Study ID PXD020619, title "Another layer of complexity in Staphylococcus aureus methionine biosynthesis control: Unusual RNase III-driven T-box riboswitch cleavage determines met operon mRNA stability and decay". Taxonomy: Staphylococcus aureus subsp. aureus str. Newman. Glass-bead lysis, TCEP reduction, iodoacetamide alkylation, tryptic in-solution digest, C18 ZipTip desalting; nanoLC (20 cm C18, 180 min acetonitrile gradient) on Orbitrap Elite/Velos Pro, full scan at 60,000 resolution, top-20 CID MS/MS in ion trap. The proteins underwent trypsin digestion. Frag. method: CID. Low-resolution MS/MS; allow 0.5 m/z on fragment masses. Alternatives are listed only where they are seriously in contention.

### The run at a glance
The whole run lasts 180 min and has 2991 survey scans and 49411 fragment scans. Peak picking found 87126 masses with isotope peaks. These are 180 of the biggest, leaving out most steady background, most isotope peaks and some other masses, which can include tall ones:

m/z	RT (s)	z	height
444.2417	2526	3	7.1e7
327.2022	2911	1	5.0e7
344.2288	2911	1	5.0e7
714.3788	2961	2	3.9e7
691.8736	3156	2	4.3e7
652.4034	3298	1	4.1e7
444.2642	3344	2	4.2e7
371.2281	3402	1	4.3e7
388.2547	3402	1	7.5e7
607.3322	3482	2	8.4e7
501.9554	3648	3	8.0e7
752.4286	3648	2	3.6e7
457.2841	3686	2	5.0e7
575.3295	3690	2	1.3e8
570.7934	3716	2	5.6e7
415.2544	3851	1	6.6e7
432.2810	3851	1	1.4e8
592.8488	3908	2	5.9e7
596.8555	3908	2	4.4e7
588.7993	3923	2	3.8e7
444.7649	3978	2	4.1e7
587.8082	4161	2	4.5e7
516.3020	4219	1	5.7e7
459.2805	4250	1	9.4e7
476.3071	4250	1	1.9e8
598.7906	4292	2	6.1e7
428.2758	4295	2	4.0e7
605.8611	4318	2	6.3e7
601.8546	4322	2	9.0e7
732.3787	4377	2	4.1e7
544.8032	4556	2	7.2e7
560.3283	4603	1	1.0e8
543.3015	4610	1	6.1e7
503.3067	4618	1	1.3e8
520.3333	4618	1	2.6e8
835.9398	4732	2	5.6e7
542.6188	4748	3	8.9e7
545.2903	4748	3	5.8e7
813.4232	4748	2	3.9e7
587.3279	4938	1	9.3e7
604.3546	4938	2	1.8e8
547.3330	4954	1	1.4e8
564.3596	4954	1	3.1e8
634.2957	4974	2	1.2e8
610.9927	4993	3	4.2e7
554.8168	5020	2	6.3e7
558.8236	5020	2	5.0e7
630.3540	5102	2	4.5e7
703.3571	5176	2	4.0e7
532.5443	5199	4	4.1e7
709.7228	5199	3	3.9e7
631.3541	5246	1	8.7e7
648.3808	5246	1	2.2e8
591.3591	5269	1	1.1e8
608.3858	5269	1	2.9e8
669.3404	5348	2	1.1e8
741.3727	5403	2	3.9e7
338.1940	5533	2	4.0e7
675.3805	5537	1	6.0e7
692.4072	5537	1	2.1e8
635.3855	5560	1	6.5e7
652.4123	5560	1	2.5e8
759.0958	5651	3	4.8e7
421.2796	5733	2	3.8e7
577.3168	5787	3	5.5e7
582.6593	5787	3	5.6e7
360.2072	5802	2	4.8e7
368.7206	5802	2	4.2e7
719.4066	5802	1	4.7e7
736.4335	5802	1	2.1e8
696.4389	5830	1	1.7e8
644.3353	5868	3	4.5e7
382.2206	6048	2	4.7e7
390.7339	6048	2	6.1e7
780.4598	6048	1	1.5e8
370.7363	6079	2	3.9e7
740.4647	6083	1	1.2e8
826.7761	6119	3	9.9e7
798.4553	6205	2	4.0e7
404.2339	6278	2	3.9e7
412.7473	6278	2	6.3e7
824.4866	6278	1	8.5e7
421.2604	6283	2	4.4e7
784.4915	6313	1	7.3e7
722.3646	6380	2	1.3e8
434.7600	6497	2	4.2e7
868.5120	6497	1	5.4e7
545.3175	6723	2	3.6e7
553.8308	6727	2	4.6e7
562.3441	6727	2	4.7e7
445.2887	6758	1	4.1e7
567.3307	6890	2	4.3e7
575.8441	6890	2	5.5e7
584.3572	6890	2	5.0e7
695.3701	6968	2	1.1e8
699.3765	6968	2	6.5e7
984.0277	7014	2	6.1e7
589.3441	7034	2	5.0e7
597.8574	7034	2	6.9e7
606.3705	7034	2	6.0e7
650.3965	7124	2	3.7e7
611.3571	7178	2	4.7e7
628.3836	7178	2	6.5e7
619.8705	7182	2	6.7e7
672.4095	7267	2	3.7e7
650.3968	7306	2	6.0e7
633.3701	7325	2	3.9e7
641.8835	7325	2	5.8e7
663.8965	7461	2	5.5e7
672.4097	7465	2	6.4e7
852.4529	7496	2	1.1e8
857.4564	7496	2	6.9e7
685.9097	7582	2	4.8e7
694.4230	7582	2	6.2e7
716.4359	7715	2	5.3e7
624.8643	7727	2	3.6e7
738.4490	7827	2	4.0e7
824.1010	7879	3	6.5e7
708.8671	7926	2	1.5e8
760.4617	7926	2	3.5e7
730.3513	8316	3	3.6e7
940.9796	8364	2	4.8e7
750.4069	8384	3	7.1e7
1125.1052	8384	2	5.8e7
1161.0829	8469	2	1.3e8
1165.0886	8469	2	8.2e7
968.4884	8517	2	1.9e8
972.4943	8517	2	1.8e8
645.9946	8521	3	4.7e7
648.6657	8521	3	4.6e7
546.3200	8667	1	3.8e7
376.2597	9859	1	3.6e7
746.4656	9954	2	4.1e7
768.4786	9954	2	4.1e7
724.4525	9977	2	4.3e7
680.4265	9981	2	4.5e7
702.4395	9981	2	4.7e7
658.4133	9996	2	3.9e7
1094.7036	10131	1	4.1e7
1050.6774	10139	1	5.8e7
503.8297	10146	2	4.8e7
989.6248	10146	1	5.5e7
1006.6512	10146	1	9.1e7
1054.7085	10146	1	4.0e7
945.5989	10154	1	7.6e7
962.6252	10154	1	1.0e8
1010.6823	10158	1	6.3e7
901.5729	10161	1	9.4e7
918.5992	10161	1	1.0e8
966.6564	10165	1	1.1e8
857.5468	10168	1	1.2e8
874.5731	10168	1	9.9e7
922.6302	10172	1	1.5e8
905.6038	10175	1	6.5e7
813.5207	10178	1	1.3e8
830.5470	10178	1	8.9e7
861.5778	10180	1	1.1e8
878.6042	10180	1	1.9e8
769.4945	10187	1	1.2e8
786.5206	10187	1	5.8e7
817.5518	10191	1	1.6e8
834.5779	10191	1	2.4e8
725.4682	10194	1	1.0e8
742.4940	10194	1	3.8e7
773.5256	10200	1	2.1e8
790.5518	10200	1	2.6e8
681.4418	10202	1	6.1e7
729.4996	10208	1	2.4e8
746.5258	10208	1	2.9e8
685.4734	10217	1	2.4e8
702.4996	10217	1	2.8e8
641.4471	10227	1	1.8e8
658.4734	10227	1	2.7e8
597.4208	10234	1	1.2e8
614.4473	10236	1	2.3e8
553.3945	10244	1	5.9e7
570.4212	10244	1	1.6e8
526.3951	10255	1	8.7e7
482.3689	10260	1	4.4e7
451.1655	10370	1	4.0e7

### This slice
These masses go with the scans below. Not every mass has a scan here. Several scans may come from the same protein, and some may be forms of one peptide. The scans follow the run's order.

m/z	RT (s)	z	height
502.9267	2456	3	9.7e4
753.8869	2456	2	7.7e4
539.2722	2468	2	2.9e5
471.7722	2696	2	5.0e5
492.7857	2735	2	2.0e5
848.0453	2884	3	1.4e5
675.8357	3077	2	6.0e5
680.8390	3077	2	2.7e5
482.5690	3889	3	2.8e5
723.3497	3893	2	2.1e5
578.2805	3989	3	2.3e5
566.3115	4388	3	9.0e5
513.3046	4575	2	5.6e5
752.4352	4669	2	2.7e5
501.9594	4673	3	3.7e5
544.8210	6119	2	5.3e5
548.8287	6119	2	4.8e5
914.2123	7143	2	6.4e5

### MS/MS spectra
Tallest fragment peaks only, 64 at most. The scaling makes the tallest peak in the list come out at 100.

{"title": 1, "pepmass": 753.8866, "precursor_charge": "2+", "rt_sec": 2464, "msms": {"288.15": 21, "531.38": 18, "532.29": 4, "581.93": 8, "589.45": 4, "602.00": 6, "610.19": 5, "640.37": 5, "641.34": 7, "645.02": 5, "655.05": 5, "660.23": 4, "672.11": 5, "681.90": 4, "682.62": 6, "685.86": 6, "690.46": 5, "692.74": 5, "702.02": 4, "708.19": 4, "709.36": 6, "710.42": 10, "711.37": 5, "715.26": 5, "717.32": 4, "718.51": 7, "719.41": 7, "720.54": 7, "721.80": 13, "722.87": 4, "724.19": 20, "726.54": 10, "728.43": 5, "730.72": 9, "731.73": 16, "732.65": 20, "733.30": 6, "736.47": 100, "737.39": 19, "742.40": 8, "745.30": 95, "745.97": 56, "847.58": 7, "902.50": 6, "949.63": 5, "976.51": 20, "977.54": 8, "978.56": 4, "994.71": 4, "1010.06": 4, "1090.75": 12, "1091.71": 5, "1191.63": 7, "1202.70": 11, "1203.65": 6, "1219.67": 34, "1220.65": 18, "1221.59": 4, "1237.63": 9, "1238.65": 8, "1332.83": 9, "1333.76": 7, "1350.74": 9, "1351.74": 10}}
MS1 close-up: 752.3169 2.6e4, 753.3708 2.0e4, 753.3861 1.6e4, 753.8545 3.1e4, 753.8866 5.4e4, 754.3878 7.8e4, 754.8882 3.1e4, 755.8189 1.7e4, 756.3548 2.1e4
What each peak is: {"288.15": "y2 +LR", "531.38": "y4 +NE", "660.23": "y5 +E", "902.50": "y7 +NQ", "1237.63": "y10 +FST", "1350.74": "y11 +I", "847.58": "b7", "976.51": "b8 +E", "1219.67": "b10 +NE", "1332.83": "b11 +L", "1202.70": "b10-NH3", "1191.63": "a10", "1090.75": "b9 or y9", "745.30": "prec-H2O^2", "532.29": "y4 M+1", "977.54": "b8 M+1", "1203.65": "b10-NH3 M+1", "1220.65": "b10 M+1", "1238.65": "y10 M+1"}
Call: RIFSTNQENELR [0.99]
Source protein: Phosphoribosylaminoimidazole-succinocarboxamide synthase (purC, A6QFS5)

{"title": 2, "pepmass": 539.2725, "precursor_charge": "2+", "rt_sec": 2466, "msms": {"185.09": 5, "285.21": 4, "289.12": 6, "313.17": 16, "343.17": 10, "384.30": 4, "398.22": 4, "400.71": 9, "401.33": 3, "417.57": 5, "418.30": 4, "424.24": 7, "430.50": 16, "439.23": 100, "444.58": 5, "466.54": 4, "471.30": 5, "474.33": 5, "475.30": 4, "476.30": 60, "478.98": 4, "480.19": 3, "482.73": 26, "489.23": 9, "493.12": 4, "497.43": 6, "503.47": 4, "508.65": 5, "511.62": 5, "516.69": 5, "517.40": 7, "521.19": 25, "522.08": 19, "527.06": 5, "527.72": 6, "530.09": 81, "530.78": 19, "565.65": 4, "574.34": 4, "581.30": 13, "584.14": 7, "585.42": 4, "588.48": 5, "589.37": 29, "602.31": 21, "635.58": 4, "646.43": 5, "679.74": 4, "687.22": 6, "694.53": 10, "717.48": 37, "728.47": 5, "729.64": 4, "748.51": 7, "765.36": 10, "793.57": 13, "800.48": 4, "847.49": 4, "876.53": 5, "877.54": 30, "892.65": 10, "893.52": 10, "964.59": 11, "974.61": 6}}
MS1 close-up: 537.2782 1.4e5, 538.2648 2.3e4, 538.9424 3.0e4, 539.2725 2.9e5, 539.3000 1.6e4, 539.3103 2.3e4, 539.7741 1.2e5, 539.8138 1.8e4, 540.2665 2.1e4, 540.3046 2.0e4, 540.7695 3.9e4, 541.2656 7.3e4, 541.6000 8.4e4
What each peak is: {"185.09": "y1 +R[Label:13C(6)15N(4)]", "313.17": "y2 +Q", "476.30": "y3 +Y", "589.37": "y4 +L", "717.48": "y5 +Q", "877.54": "y6 +C[Carbamidomethyl]", "439.23": "y6^2", "964.59": "y7 +S", "482.73": "y7^2", "489.23": "b4", "602.31": "b5 +L", "765.36": "b6 +Y", "893.52": "b7 +Q", "343.17": "b3-H2O", "471.30": "b4-H2O", "876.53": "b7-NH3", "574.34": "a5", "530.09": "prec-H2O^2"}
Call: LSC[Carbamidomethyl]QLYQR[Label:13C(6)15N(4)] [0.99]
Source protein: Thymidylate synthase (thyA, A6QGX8)

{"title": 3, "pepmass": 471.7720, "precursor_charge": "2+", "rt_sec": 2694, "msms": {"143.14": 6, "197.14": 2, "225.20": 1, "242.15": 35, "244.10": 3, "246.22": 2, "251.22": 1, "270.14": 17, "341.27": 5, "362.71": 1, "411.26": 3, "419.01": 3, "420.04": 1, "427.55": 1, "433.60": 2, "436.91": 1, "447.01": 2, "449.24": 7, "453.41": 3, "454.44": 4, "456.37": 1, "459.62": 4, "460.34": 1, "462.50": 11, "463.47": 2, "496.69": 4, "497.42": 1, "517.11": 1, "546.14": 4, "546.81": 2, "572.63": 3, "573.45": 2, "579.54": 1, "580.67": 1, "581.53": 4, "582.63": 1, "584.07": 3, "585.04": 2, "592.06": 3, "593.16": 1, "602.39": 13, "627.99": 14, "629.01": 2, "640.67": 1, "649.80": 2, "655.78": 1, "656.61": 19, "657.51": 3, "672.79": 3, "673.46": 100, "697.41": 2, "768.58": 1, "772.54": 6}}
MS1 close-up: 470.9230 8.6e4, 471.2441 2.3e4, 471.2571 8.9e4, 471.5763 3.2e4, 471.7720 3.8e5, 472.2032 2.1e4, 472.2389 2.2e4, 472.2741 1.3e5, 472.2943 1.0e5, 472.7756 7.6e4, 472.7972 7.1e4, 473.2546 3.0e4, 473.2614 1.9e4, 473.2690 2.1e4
What each peak is: {"602.39": "y5", "673.46": "y6 +A", "772.54": "y7 +V", "270.14": "b2 +[Carbamidomethyl]-LV", "697.41": "b6", "143.14": "a1", "242.15": "a2", "462.50": "prec-H2O^2"}
Call: [Carbamidomethyl]-LVAENIAR [0.85]
Source protein: Small ribosomal subunit protein uS3 (rpsC, A6QJ86)

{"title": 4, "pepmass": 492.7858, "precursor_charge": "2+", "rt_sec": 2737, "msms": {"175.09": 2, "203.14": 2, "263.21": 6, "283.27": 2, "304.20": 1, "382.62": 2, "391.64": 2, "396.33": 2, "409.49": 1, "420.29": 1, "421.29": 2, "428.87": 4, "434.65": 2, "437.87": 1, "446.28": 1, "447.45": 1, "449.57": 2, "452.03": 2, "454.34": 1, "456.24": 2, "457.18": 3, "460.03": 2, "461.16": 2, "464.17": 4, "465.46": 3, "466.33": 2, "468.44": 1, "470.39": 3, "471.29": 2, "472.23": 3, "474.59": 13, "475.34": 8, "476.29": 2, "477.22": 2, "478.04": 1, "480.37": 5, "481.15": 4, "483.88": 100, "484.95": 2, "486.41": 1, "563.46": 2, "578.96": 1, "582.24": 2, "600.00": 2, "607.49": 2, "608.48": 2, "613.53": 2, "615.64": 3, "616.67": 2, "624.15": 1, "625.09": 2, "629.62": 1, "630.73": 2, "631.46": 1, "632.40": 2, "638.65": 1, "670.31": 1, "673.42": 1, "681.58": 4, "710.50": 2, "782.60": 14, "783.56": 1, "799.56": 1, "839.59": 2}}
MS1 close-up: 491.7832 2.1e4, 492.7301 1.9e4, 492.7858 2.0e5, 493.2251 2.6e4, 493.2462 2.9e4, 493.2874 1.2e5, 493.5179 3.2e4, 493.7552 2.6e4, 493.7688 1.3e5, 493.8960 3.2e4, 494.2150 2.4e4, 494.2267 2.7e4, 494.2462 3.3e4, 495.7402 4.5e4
What each peak is: {"681.58": "y7", "782.60": "y8 +T", "472.23": "b5-H2O", "483.88": "prec-H2O^2", "783.56": "y8 M+1"}
Call: AMTSVVIAGK[Label:13C(6)15N(2)] [0.95]
Source protein: Valine--tRNA ligase (valS, A6QHJ8)

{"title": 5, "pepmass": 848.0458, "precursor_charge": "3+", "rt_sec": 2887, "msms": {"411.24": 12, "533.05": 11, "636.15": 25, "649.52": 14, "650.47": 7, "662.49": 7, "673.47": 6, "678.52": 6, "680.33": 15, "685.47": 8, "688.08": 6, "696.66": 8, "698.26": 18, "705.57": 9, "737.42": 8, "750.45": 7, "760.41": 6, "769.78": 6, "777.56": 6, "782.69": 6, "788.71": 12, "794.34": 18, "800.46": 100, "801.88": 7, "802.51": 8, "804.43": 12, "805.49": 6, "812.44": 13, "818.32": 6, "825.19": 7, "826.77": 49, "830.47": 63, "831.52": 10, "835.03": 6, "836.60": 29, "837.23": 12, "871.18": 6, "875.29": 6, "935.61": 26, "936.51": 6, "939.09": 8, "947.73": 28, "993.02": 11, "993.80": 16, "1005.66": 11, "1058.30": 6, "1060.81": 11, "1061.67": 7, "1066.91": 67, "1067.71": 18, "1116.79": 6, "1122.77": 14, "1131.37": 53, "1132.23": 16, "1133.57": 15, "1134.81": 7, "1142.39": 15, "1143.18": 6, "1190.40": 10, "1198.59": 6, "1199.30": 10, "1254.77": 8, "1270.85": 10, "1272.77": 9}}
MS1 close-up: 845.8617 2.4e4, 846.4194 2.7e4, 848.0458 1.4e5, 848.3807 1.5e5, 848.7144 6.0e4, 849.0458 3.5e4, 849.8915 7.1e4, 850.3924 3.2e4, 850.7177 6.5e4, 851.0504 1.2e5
What each peak is: {"649.52": "y5", "777.56": "y6 +Q", "1005.66": "y8 +NN", "1133.57": "y9 +Q", "1270.85": "y10 +H", "636.15": "y10^2", "685.47": "y11^2 +V", "871.18": "y14^2 +NQE", "935.61": "y15^2 +E", "993.02": "y16^2 +D", "1066.91": "y17^2 +F", "1131.37": "y18^2 +E", "800.46": "y19^3 +H", "411.24": "b4", "673.47": "b6 +FD", "802.51": "b7 +E", "1272.77": "b11", "705.57": "b12^2 +H", "826.77": "b14^2 +QN", "947.73": "b16^2 +NQ", "1060.81": "b18^2 +PE", "1142.39": "b19^2 +Y", "1198.59": "b20^2 +L", "650.47": "y5 M+1"}
Call: GSHEFDENQEVHQNNQPEYLK [0.99]
Source protein: Aldo/keto reductase family protein (NWMN_0572, A0A0H3KB88)

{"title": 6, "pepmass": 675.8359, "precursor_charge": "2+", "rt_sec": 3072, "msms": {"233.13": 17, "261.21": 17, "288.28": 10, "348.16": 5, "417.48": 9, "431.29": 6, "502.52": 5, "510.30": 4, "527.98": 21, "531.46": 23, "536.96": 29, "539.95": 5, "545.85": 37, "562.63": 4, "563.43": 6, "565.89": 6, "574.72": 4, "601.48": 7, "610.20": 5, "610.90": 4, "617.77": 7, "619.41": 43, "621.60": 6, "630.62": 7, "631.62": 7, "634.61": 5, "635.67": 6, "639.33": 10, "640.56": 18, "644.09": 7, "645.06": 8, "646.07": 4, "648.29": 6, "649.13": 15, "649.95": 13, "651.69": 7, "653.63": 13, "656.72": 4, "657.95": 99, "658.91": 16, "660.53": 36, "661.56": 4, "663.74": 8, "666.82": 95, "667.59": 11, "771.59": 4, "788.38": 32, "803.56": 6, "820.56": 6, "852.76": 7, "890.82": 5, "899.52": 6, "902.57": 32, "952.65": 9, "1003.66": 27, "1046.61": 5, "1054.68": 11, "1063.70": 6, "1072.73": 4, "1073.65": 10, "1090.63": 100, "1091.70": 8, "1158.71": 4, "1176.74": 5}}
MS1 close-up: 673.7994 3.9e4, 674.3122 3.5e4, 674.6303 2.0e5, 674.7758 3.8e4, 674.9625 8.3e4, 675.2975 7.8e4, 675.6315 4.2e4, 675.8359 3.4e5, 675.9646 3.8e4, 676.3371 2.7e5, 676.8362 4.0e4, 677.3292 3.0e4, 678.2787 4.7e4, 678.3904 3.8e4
Compared with scan 1, the neutral mass is about 156.10 Da lighter. Recurring here: that scan's y2, y4, y5 and y7. Moved by the same mass: scan 1's b8 to 820.56 (b7 here), b10 to 1063.70 (b9 here), b11 to 1176.74 (b10 here).
What each peak is: {"288.28": "y2 +LR", "417.48": "y3 +E", "531.46": "y4 +N", "660.53": "y5 +E", "788.38": "y6 +Q", "902.57": "y7 +N", "1003.66": "y8 +T", "502.52": "y8^2", "1090.63": "y9 +S", "545.85": "y9^2", "619.41": "y10^2 +F", "261.21": "b2 +IF", "348.16": "b3 +S", "563.43": "b5 +TN", "820.56": "b7 +QE", "1063.70": "b9 +NE", "1176.74": "b10 +L", "771.59": "y6-NH3", "1072.73": "y9-H2O", "1073.65": "y9-NH3", "536.96": "y9-H2O^2", "431.29": "b4-H2O", "803.56": "b7-NH3", "1046.61": "b9-NH3", "1158.71": "b10-H2O", "233.13": "a2", "666.82": "prec-H2O^2", "661.56": "y5 M+1", "1091.70": "y9 M+1"}
Call: IFSTNQENELR [0.99]
Source protein: Phosphoribosylaminoimidazole-succinocarboxamide synthase (purC, A6QFS5)

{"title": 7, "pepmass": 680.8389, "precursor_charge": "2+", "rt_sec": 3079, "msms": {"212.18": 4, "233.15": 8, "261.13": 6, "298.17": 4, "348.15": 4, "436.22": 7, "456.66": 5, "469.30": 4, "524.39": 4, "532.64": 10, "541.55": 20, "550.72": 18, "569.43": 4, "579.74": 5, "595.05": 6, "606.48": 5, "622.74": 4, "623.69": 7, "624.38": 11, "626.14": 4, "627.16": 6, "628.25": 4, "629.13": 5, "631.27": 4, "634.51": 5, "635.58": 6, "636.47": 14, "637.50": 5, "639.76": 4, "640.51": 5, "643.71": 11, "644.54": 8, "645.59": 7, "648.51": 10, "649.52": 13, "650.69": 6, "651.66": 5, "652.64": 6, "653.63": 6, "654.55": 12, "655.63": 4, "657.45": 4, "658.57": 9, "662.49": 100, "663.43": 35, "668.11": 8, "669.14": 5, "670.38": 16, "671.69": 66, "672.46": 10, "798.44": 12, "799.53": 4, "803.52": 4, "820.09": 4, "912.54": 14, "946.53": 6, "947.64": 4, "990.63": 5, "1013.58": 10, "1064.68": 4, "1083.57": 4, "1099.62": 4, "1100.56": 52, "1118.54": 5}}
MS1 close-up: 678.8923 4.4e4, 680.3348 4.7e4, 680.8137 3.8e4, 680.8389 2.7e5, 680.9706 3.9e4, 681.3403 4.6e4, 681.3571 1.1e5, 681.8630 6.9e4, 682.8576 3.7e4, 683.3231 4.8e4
Against scan 6, the neutral mass is about 10.01 Da heavier. Shared peaks include that scan's b2. Shifted by that mass: that scan's y2 to 298.17, y4 to 541.55, y5 to 670.38, y6 to 798.44, y7 to 912.54.
What each peak is: {"298.17": "y2 +LR[Label:13C(6)15N(4)]", "541.55": "y4 +NE", "670.38": "y5 +E", "798.44": "y6 +Q", "912.54": "y7 +N", "1013.58": "y8 +T", "1100.56": "y9 +S", "550.72": "y9^2", "624.38": "y10^2 +F", "261.13": "b2 +IF", "524.39": "y4-NH3", "1083.57": "y9-NH3", "233.15": "a2", "671.69": "prec-H2O^2", "799.53": "y6 M+1"}
Call: IFSTNQENELR[Label:13C(6)15N(4)] [0.99]
Source protein: Phosphoribosylaminoimidazole-succinocarboxamide synthase (purC, A6QFS5)

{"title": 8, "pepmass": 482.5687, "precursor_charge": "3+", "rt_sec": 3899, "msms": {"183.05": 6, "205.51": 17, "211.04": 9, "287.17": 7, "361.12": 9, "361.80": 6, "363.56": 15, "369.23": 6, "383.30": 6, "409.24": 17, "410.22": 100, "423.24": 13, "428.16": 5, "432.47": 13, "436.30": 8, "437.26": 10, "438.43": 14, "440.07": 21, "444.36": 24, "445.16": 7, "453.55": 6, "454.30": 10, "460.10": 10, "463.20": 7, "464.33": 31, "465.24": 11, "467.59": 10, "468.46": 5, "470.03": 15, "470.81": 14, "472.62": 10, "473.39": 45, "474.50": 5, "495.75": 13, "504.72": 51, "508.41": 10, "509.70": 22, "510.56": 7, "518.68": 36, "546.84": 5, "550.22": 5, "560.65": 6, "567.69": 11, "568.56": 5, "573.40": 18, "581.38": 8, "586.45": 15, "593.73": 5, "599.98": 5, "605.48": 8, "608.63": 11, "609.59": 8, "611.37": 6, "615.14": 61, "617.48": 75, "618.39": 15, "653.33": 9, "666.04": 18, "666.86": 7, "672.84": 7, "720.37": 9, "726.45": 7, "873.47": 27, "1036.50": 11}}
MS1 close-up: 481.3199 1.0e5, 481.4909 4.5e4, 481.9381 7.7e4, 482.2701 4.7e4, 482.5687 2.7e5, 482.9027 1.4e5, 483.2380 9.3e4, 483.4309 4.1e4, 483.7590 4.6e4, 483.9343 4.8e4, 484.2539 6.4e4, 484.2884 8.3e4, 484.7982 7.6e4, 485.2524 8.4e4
What each peak is: {"410.22": "y3 +PQR[Label:13C(6)15N(4)]", "573.40": "y4 +Y", "287.17": "y4^2", "720.37": "y5 +F", "361.12": "y5^2", "615.14": "y9^2", "672.84": "y10^2 +D", "611.37": "b5", "726.45": "b6 +D", "363.56": "b6^2", "873.47": "b7 +F", "437.26": "b7^2", "1036.50": "b8 +Y", "518.68": "b8^2", "567.69": "b9^2 +P"}
Call: TDDR[Label:13C(6)15N(4)]IDFYPQR[Label:13C(6)15N(4)] [0.99]
Source protein: Valine--tRNA ligase (valS, A6QHJ8)

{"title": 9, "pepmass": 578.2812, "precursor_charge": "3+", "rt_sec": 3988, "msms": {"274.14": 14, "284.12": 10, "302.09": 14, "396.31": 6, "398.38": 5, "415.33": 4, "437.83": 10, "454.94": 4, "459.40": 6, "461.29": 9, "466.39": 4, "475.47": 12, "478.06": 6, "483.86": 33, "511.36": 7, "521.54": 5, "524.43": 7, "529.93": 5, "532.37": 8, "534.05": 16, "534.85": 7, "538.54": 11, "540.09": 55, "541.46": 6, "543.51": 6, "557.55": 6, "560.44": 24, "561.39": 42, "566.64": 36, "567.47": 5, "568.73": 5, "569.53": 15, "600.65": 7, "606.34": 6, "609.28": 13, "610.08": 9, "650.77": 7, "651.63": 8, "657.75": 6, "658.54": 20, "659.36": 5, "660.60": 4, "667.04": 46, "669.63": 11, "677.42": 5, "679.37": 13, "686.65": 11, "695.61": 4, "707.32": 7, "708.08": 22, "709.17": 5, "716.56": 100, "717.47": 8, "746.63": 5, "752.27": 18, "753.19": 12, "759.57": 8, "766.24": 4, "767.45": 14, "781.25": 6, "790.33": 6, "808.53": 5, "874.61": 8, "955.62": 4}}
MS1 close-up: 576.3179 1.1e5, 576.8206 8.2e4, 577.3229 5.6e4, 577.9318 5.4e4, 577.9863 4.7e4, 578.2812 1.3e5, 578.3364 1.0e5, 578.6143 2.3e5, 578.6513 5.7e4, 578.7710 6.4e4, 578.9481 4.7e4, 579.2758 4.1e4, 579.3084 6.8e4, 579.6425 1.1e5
What each peak is: {"396.31": "y3 +QLK[Label:13C(6)15N(2)]", "511.36": "y4 +D", "658.54": "y5 +F", "483.86": "y8^2 +GNH", "541.46": "y9^2 +D", "609.28": "y10^2 +K[Label:13C(6)15N(2)]", "667.04": "y11^2 +D", "716.56": "y12^2 +V", "540.09": "y13^3 +W", "302.09": "b2 +DW", "767.45": "b6", "538.54": "b9^2 +GNH", "669.63": "b11^2 +FD", "532.37": "y9-H2O^2", "284.12": "b2-H2O", "274.14": "a2", "659.36": "y5 M+1"}
Call: DWVDK[Label:13C(6)15N(2)]DGNHFDQLK[Label:13C(6)15N(2)] [0.99]
Source protein: Thymidylate synthase (thyA, A6QGX8)

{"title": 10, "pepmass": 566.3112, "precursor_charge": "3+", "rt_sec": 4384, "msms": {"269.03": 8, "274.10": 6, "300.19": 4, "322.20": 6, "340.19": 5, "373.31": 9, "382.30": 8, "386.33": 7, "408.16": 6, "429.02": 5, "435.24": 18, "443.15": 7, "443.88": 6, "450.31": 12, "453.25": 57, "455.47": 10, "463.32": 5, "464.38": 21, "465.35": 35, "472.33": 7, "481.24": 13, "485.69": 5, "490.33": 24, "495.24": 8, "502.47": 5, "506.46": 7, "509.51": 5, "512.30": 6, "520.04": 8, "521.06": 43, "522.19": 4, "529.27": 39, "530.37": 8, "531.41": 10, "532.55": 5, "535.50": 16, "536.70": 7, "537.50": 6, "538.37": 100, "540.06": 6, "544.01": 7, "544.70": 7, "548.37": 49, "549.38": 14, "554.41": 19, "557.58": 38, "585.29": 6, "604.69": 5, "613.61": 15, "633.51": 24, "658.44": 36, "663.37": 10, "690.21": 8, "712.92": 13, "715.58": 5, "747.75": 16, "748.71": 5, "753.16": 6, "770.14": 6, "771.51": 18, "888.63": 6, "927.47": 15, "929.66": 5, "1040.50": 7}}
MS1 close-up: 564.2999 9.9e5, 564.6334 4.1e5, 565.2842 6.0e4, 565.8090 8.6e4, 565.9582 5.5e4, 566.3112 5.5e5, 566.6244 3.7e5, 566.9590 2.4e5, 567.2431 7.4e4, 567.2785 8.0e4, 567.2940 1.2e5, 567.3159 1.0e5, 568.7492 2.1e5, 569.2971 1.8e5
What each peak is: -
Call: no peptide assigned

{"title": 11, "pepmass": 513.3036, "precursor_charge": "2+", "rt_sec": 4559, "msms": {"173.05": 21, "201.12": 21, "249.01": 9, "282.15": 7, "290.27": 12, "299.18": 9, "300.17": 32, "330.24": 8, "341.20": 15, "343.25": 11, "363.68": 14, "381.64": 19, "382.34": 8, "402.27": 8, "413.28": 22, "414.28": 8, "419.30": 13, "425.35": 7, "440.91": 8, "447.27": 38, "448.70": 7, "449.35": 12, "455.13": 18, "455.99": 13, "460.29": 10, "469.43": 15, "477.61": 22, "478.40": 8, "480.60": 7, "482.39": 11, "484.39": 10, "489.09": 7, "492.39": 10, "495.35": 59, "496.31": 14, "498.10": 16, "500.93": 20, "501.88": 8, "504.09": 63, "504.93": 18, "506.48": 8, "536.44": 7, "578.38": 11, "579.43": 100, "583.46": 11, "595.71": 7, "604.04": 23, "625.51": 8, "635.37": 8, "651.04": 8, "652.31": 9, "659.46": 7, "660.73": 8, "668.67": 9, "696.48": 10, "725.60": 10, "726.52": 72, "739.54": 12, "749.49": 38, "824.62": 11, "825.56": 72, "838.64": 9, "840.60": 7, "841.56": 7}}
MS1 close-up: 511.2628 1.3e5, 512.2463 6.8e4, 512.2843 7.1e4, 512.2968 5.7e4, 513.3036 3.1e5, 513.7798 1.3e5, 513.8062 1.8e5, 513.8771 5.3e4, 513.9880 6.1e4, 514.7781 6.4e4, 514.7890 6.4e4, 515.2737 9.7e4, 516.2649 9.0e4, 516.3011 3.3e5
What each peak is: {"300.17": "y2 +DR[Label:13C(6)15N(4)]", "413.28": "y3 +L", "579.43": "y4 +R[Label:13C(6)15N(4)]", "290.27": "y4^2", "825.56": "y6 +VF", "201.12": "b2 +SL", "447.27": "b4 +VF", "841.56": "b7 +R[Label:13C(6)15N(4)]LD", "726.52": "y5 or b6", "504.09": "prec-H2O^2", "414.28": "y3 M+1"}
Call: SLVFR[Label:13C(6)15N(4)]LDR[Label:13C(6)15N(4)] [0.98]
Source protein: Phage protease (NCTC10702_00613, A0A380EEU7)

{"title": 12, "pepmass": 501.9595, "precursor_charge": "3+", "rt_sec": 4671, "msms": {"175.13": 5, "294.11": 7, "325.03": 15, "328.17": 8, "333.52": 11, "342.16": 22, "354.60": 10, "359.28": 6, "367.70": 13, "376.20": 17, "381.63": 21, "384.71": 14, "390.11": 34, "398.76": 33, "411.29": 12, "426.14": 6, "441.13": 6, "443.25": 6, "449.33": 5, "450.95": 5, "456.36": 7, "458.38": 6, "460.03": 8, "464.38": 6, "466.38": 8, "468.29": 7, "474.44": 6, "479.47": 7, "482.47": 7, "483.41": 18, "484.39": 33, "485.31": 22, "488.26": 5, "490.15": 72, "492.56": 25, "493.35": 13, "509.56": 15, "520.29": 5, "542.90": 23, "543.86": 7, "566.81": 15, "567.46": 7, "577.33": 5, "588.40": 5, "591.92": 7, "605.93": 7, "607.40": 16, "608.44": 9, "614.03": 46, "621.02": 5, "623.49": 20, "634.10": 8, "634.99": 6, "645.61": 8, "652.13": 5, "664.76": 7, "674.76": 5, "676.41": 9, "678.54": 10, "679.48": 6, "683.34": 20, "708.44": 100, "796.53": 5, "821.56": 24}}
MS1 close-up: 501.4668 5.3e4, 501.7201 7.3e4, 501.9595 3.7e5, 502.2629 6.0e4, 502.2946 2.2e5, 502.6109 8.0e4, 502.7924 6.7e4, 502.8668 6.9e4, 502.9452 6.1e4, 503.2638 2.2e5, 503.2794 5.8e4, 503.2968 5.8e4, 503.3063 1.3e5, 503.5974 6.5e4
What each peak is: {"294.11": "y2 +FK", "520.29": "y4 +II", "607.40": "y5 +S", "708.44": "y6 +T", "354.60": "y6^2", "821.56": "y7 +I", "411.29": "y7^2", "441.13": "b4", "683.34": "b6 +NQ", "342.16": "b6^2", "796.53": "b7 +I", "398.76": "b7^2", "449.33": "b8^2 +T", "605.93": "b11^2 +SII", "466.38": "y8-H2O^2"}
Call: GRLNNQITSIIFK [0.99]
Source protein: Phosphoribosylaminoimidazole-succinocarboxamide synthase (purC, A6QFS5)

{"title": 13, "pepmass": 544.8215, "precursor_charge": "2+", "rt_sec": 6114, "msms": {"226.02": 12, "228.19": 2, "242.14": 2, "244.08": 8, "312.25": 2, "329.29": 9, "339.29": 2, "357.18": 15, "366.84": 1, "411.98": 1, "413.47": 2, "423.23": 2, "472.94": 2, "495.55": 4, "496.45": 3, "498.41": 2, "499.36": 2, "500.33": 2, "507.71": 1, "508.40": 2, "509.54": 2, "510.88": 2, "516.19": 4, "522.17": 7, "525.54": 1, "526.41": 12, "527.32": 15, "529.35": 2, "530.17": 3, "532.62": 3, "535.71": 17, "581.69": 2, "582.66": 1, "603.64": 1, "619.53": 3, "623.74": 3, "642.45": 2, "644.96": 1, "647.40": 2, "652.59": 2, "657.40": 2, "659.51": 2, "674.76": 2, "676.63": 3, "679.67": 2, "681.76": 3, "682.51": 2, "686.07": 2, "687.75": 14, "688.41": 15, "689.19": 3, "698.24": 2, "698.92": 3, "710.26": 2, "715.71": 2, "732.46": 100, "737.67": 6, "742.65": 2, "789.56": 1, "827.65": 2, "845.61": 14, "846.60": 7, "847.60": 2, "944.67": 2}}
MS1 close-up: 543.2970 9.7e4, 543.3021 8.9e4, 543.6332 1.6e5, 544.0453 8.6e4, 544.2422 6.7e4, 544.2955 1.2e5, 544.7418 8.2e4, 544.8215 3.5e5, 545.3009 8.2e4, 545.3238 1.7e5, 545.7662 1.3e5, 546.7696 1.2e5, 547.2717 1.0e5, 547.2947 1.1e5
What each peak is: {"522.17": "y4", "732.46": "y6 +PL", "845.61": "y7 +I", "423.23": "y7^2", "472.94": "y8^2 +V", "357.18": "b4", "226.02": "b3-H2O", "329.29": "a4", "535.71": "prec-H2O^2", "846.60": "y7 M+1"}
Call: GSVIPLFIDK [0.98]
Source protein: UDP-glucose 4-epimerase (capE, A0A0H3K6B9)

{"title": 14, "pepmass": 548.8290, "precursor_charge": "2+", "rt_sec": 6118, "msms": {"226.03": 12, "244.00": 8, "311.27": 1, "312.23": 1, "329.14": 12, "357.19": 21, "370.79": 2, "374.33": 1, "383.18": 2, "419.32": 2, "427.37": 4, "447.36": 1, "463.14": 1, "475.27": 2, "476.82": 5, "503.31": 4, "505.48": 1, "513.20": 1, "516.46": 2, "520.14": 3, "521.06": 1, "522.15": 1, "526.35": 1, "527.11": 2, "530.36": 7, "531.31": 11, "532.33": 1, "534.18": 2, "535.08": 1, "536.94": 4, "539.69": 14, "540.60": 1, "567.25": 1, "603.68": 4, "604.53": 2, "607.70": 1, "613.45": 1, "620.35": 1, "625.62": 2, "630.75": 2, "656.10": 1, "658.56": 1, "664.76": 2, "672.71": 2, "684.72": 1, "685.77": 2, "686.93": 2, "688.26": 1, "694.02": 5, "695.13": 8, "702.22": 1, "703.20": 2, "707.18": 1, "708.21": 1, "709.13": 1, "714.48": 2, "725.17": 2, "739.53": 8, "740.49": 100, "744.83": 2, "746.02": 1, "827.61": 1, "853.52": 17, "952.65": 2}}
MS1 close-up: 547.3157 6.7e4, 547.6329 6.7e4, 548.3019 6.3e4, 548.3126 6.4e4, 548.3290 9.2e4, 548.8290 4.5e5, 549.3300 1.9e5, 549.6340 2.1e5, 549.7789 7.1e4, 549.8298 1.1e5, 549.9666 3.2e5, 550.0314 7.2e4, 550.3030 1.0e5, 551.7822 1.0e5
Compared with scan 13, this peptide measures about 8.01 Da heavier. The peaks in common include scan 13's b4. Moved by the same mass, divided by the ion's charge: scan 13's y4 to 530.36, y6 to 740.49, y7 to 853.52, y7^2 to 427.37, y8^2 to 476.82.
What each peak is: {"530.36": "y4", "740.49": "y6 +PL", "853.52": "y7 +I", "427.37": "y7^2", "952.65": "y8 +V", "476.82": "y8^2", "244.00": "b3 +GSV", "357.19": "b4 +I", "226.03": "b3-H2O", "329.14": "a4", "539.69": "prec-H2O^2"}
Call: GSVIPLFIDK[Label:13C(6)15N(2)] [0.99]
Source protein: UDP-glucose 4-epimerase (capE, A0A0H3K6B9)

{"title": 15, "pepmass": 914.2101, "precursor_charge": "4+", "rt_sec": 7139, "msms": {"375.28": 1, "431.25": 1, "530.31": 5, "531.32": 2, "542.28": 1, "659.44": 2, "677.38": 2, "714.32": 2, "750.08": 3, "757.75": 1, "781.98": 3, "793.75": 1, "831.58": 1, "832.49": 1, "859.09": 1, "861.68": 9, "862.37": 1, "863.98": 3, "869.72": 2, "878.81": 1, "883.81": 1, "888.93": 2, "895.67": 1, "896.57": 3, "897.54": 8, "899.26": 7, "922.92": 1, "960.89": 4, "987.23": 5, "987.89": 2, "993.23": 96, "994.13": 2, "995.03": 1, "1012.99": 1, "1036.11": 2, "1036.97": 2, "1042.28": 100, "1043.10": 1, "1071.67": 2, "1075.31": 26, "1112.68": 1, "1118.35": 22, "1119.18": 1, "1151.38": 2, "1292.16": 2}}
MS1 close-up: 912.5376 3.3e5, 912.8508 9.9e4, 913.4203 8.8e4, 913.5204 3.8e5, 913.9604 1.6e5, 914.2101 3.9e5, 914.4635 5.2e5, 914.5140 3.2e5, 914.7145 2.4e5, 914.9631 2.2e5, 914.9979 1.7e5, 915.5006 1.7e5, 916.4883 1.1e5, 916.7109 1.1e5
What each peak is: {"750.08": "y13^2", "1042.28": "y18^2", "861.68": "y24^3", "960.89": "y27^3 +IAL", "993.23": "y28^3 +P", "1075.31": "y30^3 +VF", "1151.38": "y32^3 +VE", "530.31": "b5", "677.38": "b6 +F", "1071.67": "b10", "1118.35": "b22-H2O^2 or y31^3", "531.32": "b5 M+1"}
Call: SDVEVFPIALGTN[Deamidated]AVGGHNLYPNLDEEQGKDVVR [0.30]; SDVEVFPIALGTNAVGGHNLYPNLDEEQGKDVVR at M+1 [0.20]; SDVEVFPIALGTNAVGGHN[Deamidated]LYPNLDEEQGKDVVR [0.15]; SDVEVFPIALGTNAVGGHNLYPN[Deamidated]LDEEQGKDVVR [0.10]
Source protein: Aldo/keto reductase family protein (NWMN_0572, A0A0H3KB88), if the peptide is right

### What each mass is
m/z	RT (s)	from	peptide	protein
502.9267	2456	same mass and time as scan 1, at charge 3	RIFSTNQENELR	purC
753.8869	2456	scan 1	RIFSTNQENELR	purC
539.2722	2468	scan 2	LSC[Carbamidomethyl]QLYQR[Label:13C(6)15N(4)]	thyA
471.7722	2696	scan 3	[Carbamidomethyl]-LVAENIAR	rpsC
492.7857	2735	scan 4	AMTSVVIAGK[Label:13C(6)15N(2)]	valS
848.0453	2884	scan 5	GSHEFDENQEVHQNNQPEYLK	Aldo/keto reductase family protein (A0A0H3KB88)
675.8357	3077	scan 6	IFSTNQENELR	purC
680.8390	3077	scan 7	IFSTNQENELR[Label:13C(6)15N(4)]	purC
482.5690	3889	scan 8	TDDR[Label:13C(6)15N(4)]IDFYPQR[Label:13C(6)15N(4)]	valS
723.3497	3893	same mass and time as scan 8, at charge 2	TDDR[Label:13C(6)15N(4)]IDFYPQR[Label:13C(6)15N(4)]	valS
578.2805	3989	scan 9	DWVDK[Label:13C(6)15N(2)]DGNHFDQLK[Label:13C(6)15N(2)]	thyA
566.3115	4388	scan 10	not assigned	-
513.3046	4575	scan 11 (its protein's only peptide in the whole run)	SLVFR[Label:13C(6)15N(4)]LDR[Label:13C(6)15N(4)]	Phage protease (A0A380EEU7) (rests on one peptide)
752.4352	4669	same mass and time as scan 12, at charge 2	GRLNNQITSIIFK	purC
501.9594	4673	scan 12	GRLNNQITSIIFK	purC
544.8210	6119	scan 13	GSVIPLFIDK	capE
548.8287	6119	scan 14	GSVIPLFIDK[Label:13C(6)15N(2)]	capE
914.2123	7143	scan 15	SDVEVFPIALGTN[Deamidated]AVGGHNLYPNLDEEQGKDVVR (only a guess)	Aldo/keto reductase family protein (A0A0H3KB88), if the peptide is right

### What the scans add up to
- Scans 1, 6, 7 and 12: 3 peptides of Phosphoribosylaminoimidazole-succinocarboxamide synthase (purC, A6QFS5). These scans cover residues 11-22 and 44-56 of its 234 residues.
- Scans 2 and 9: 2 peptides of Thymidylate synthase (thyA, A6QGX8). These scans cover residues 155-168 and 214-221 of its 318 residues.
- Scans 4 and 8: 2 peptides of Valine--tRNA ligase (valS, A6QHJ8). These scans cover residues 376-386 and 791-800 of its 876 residues.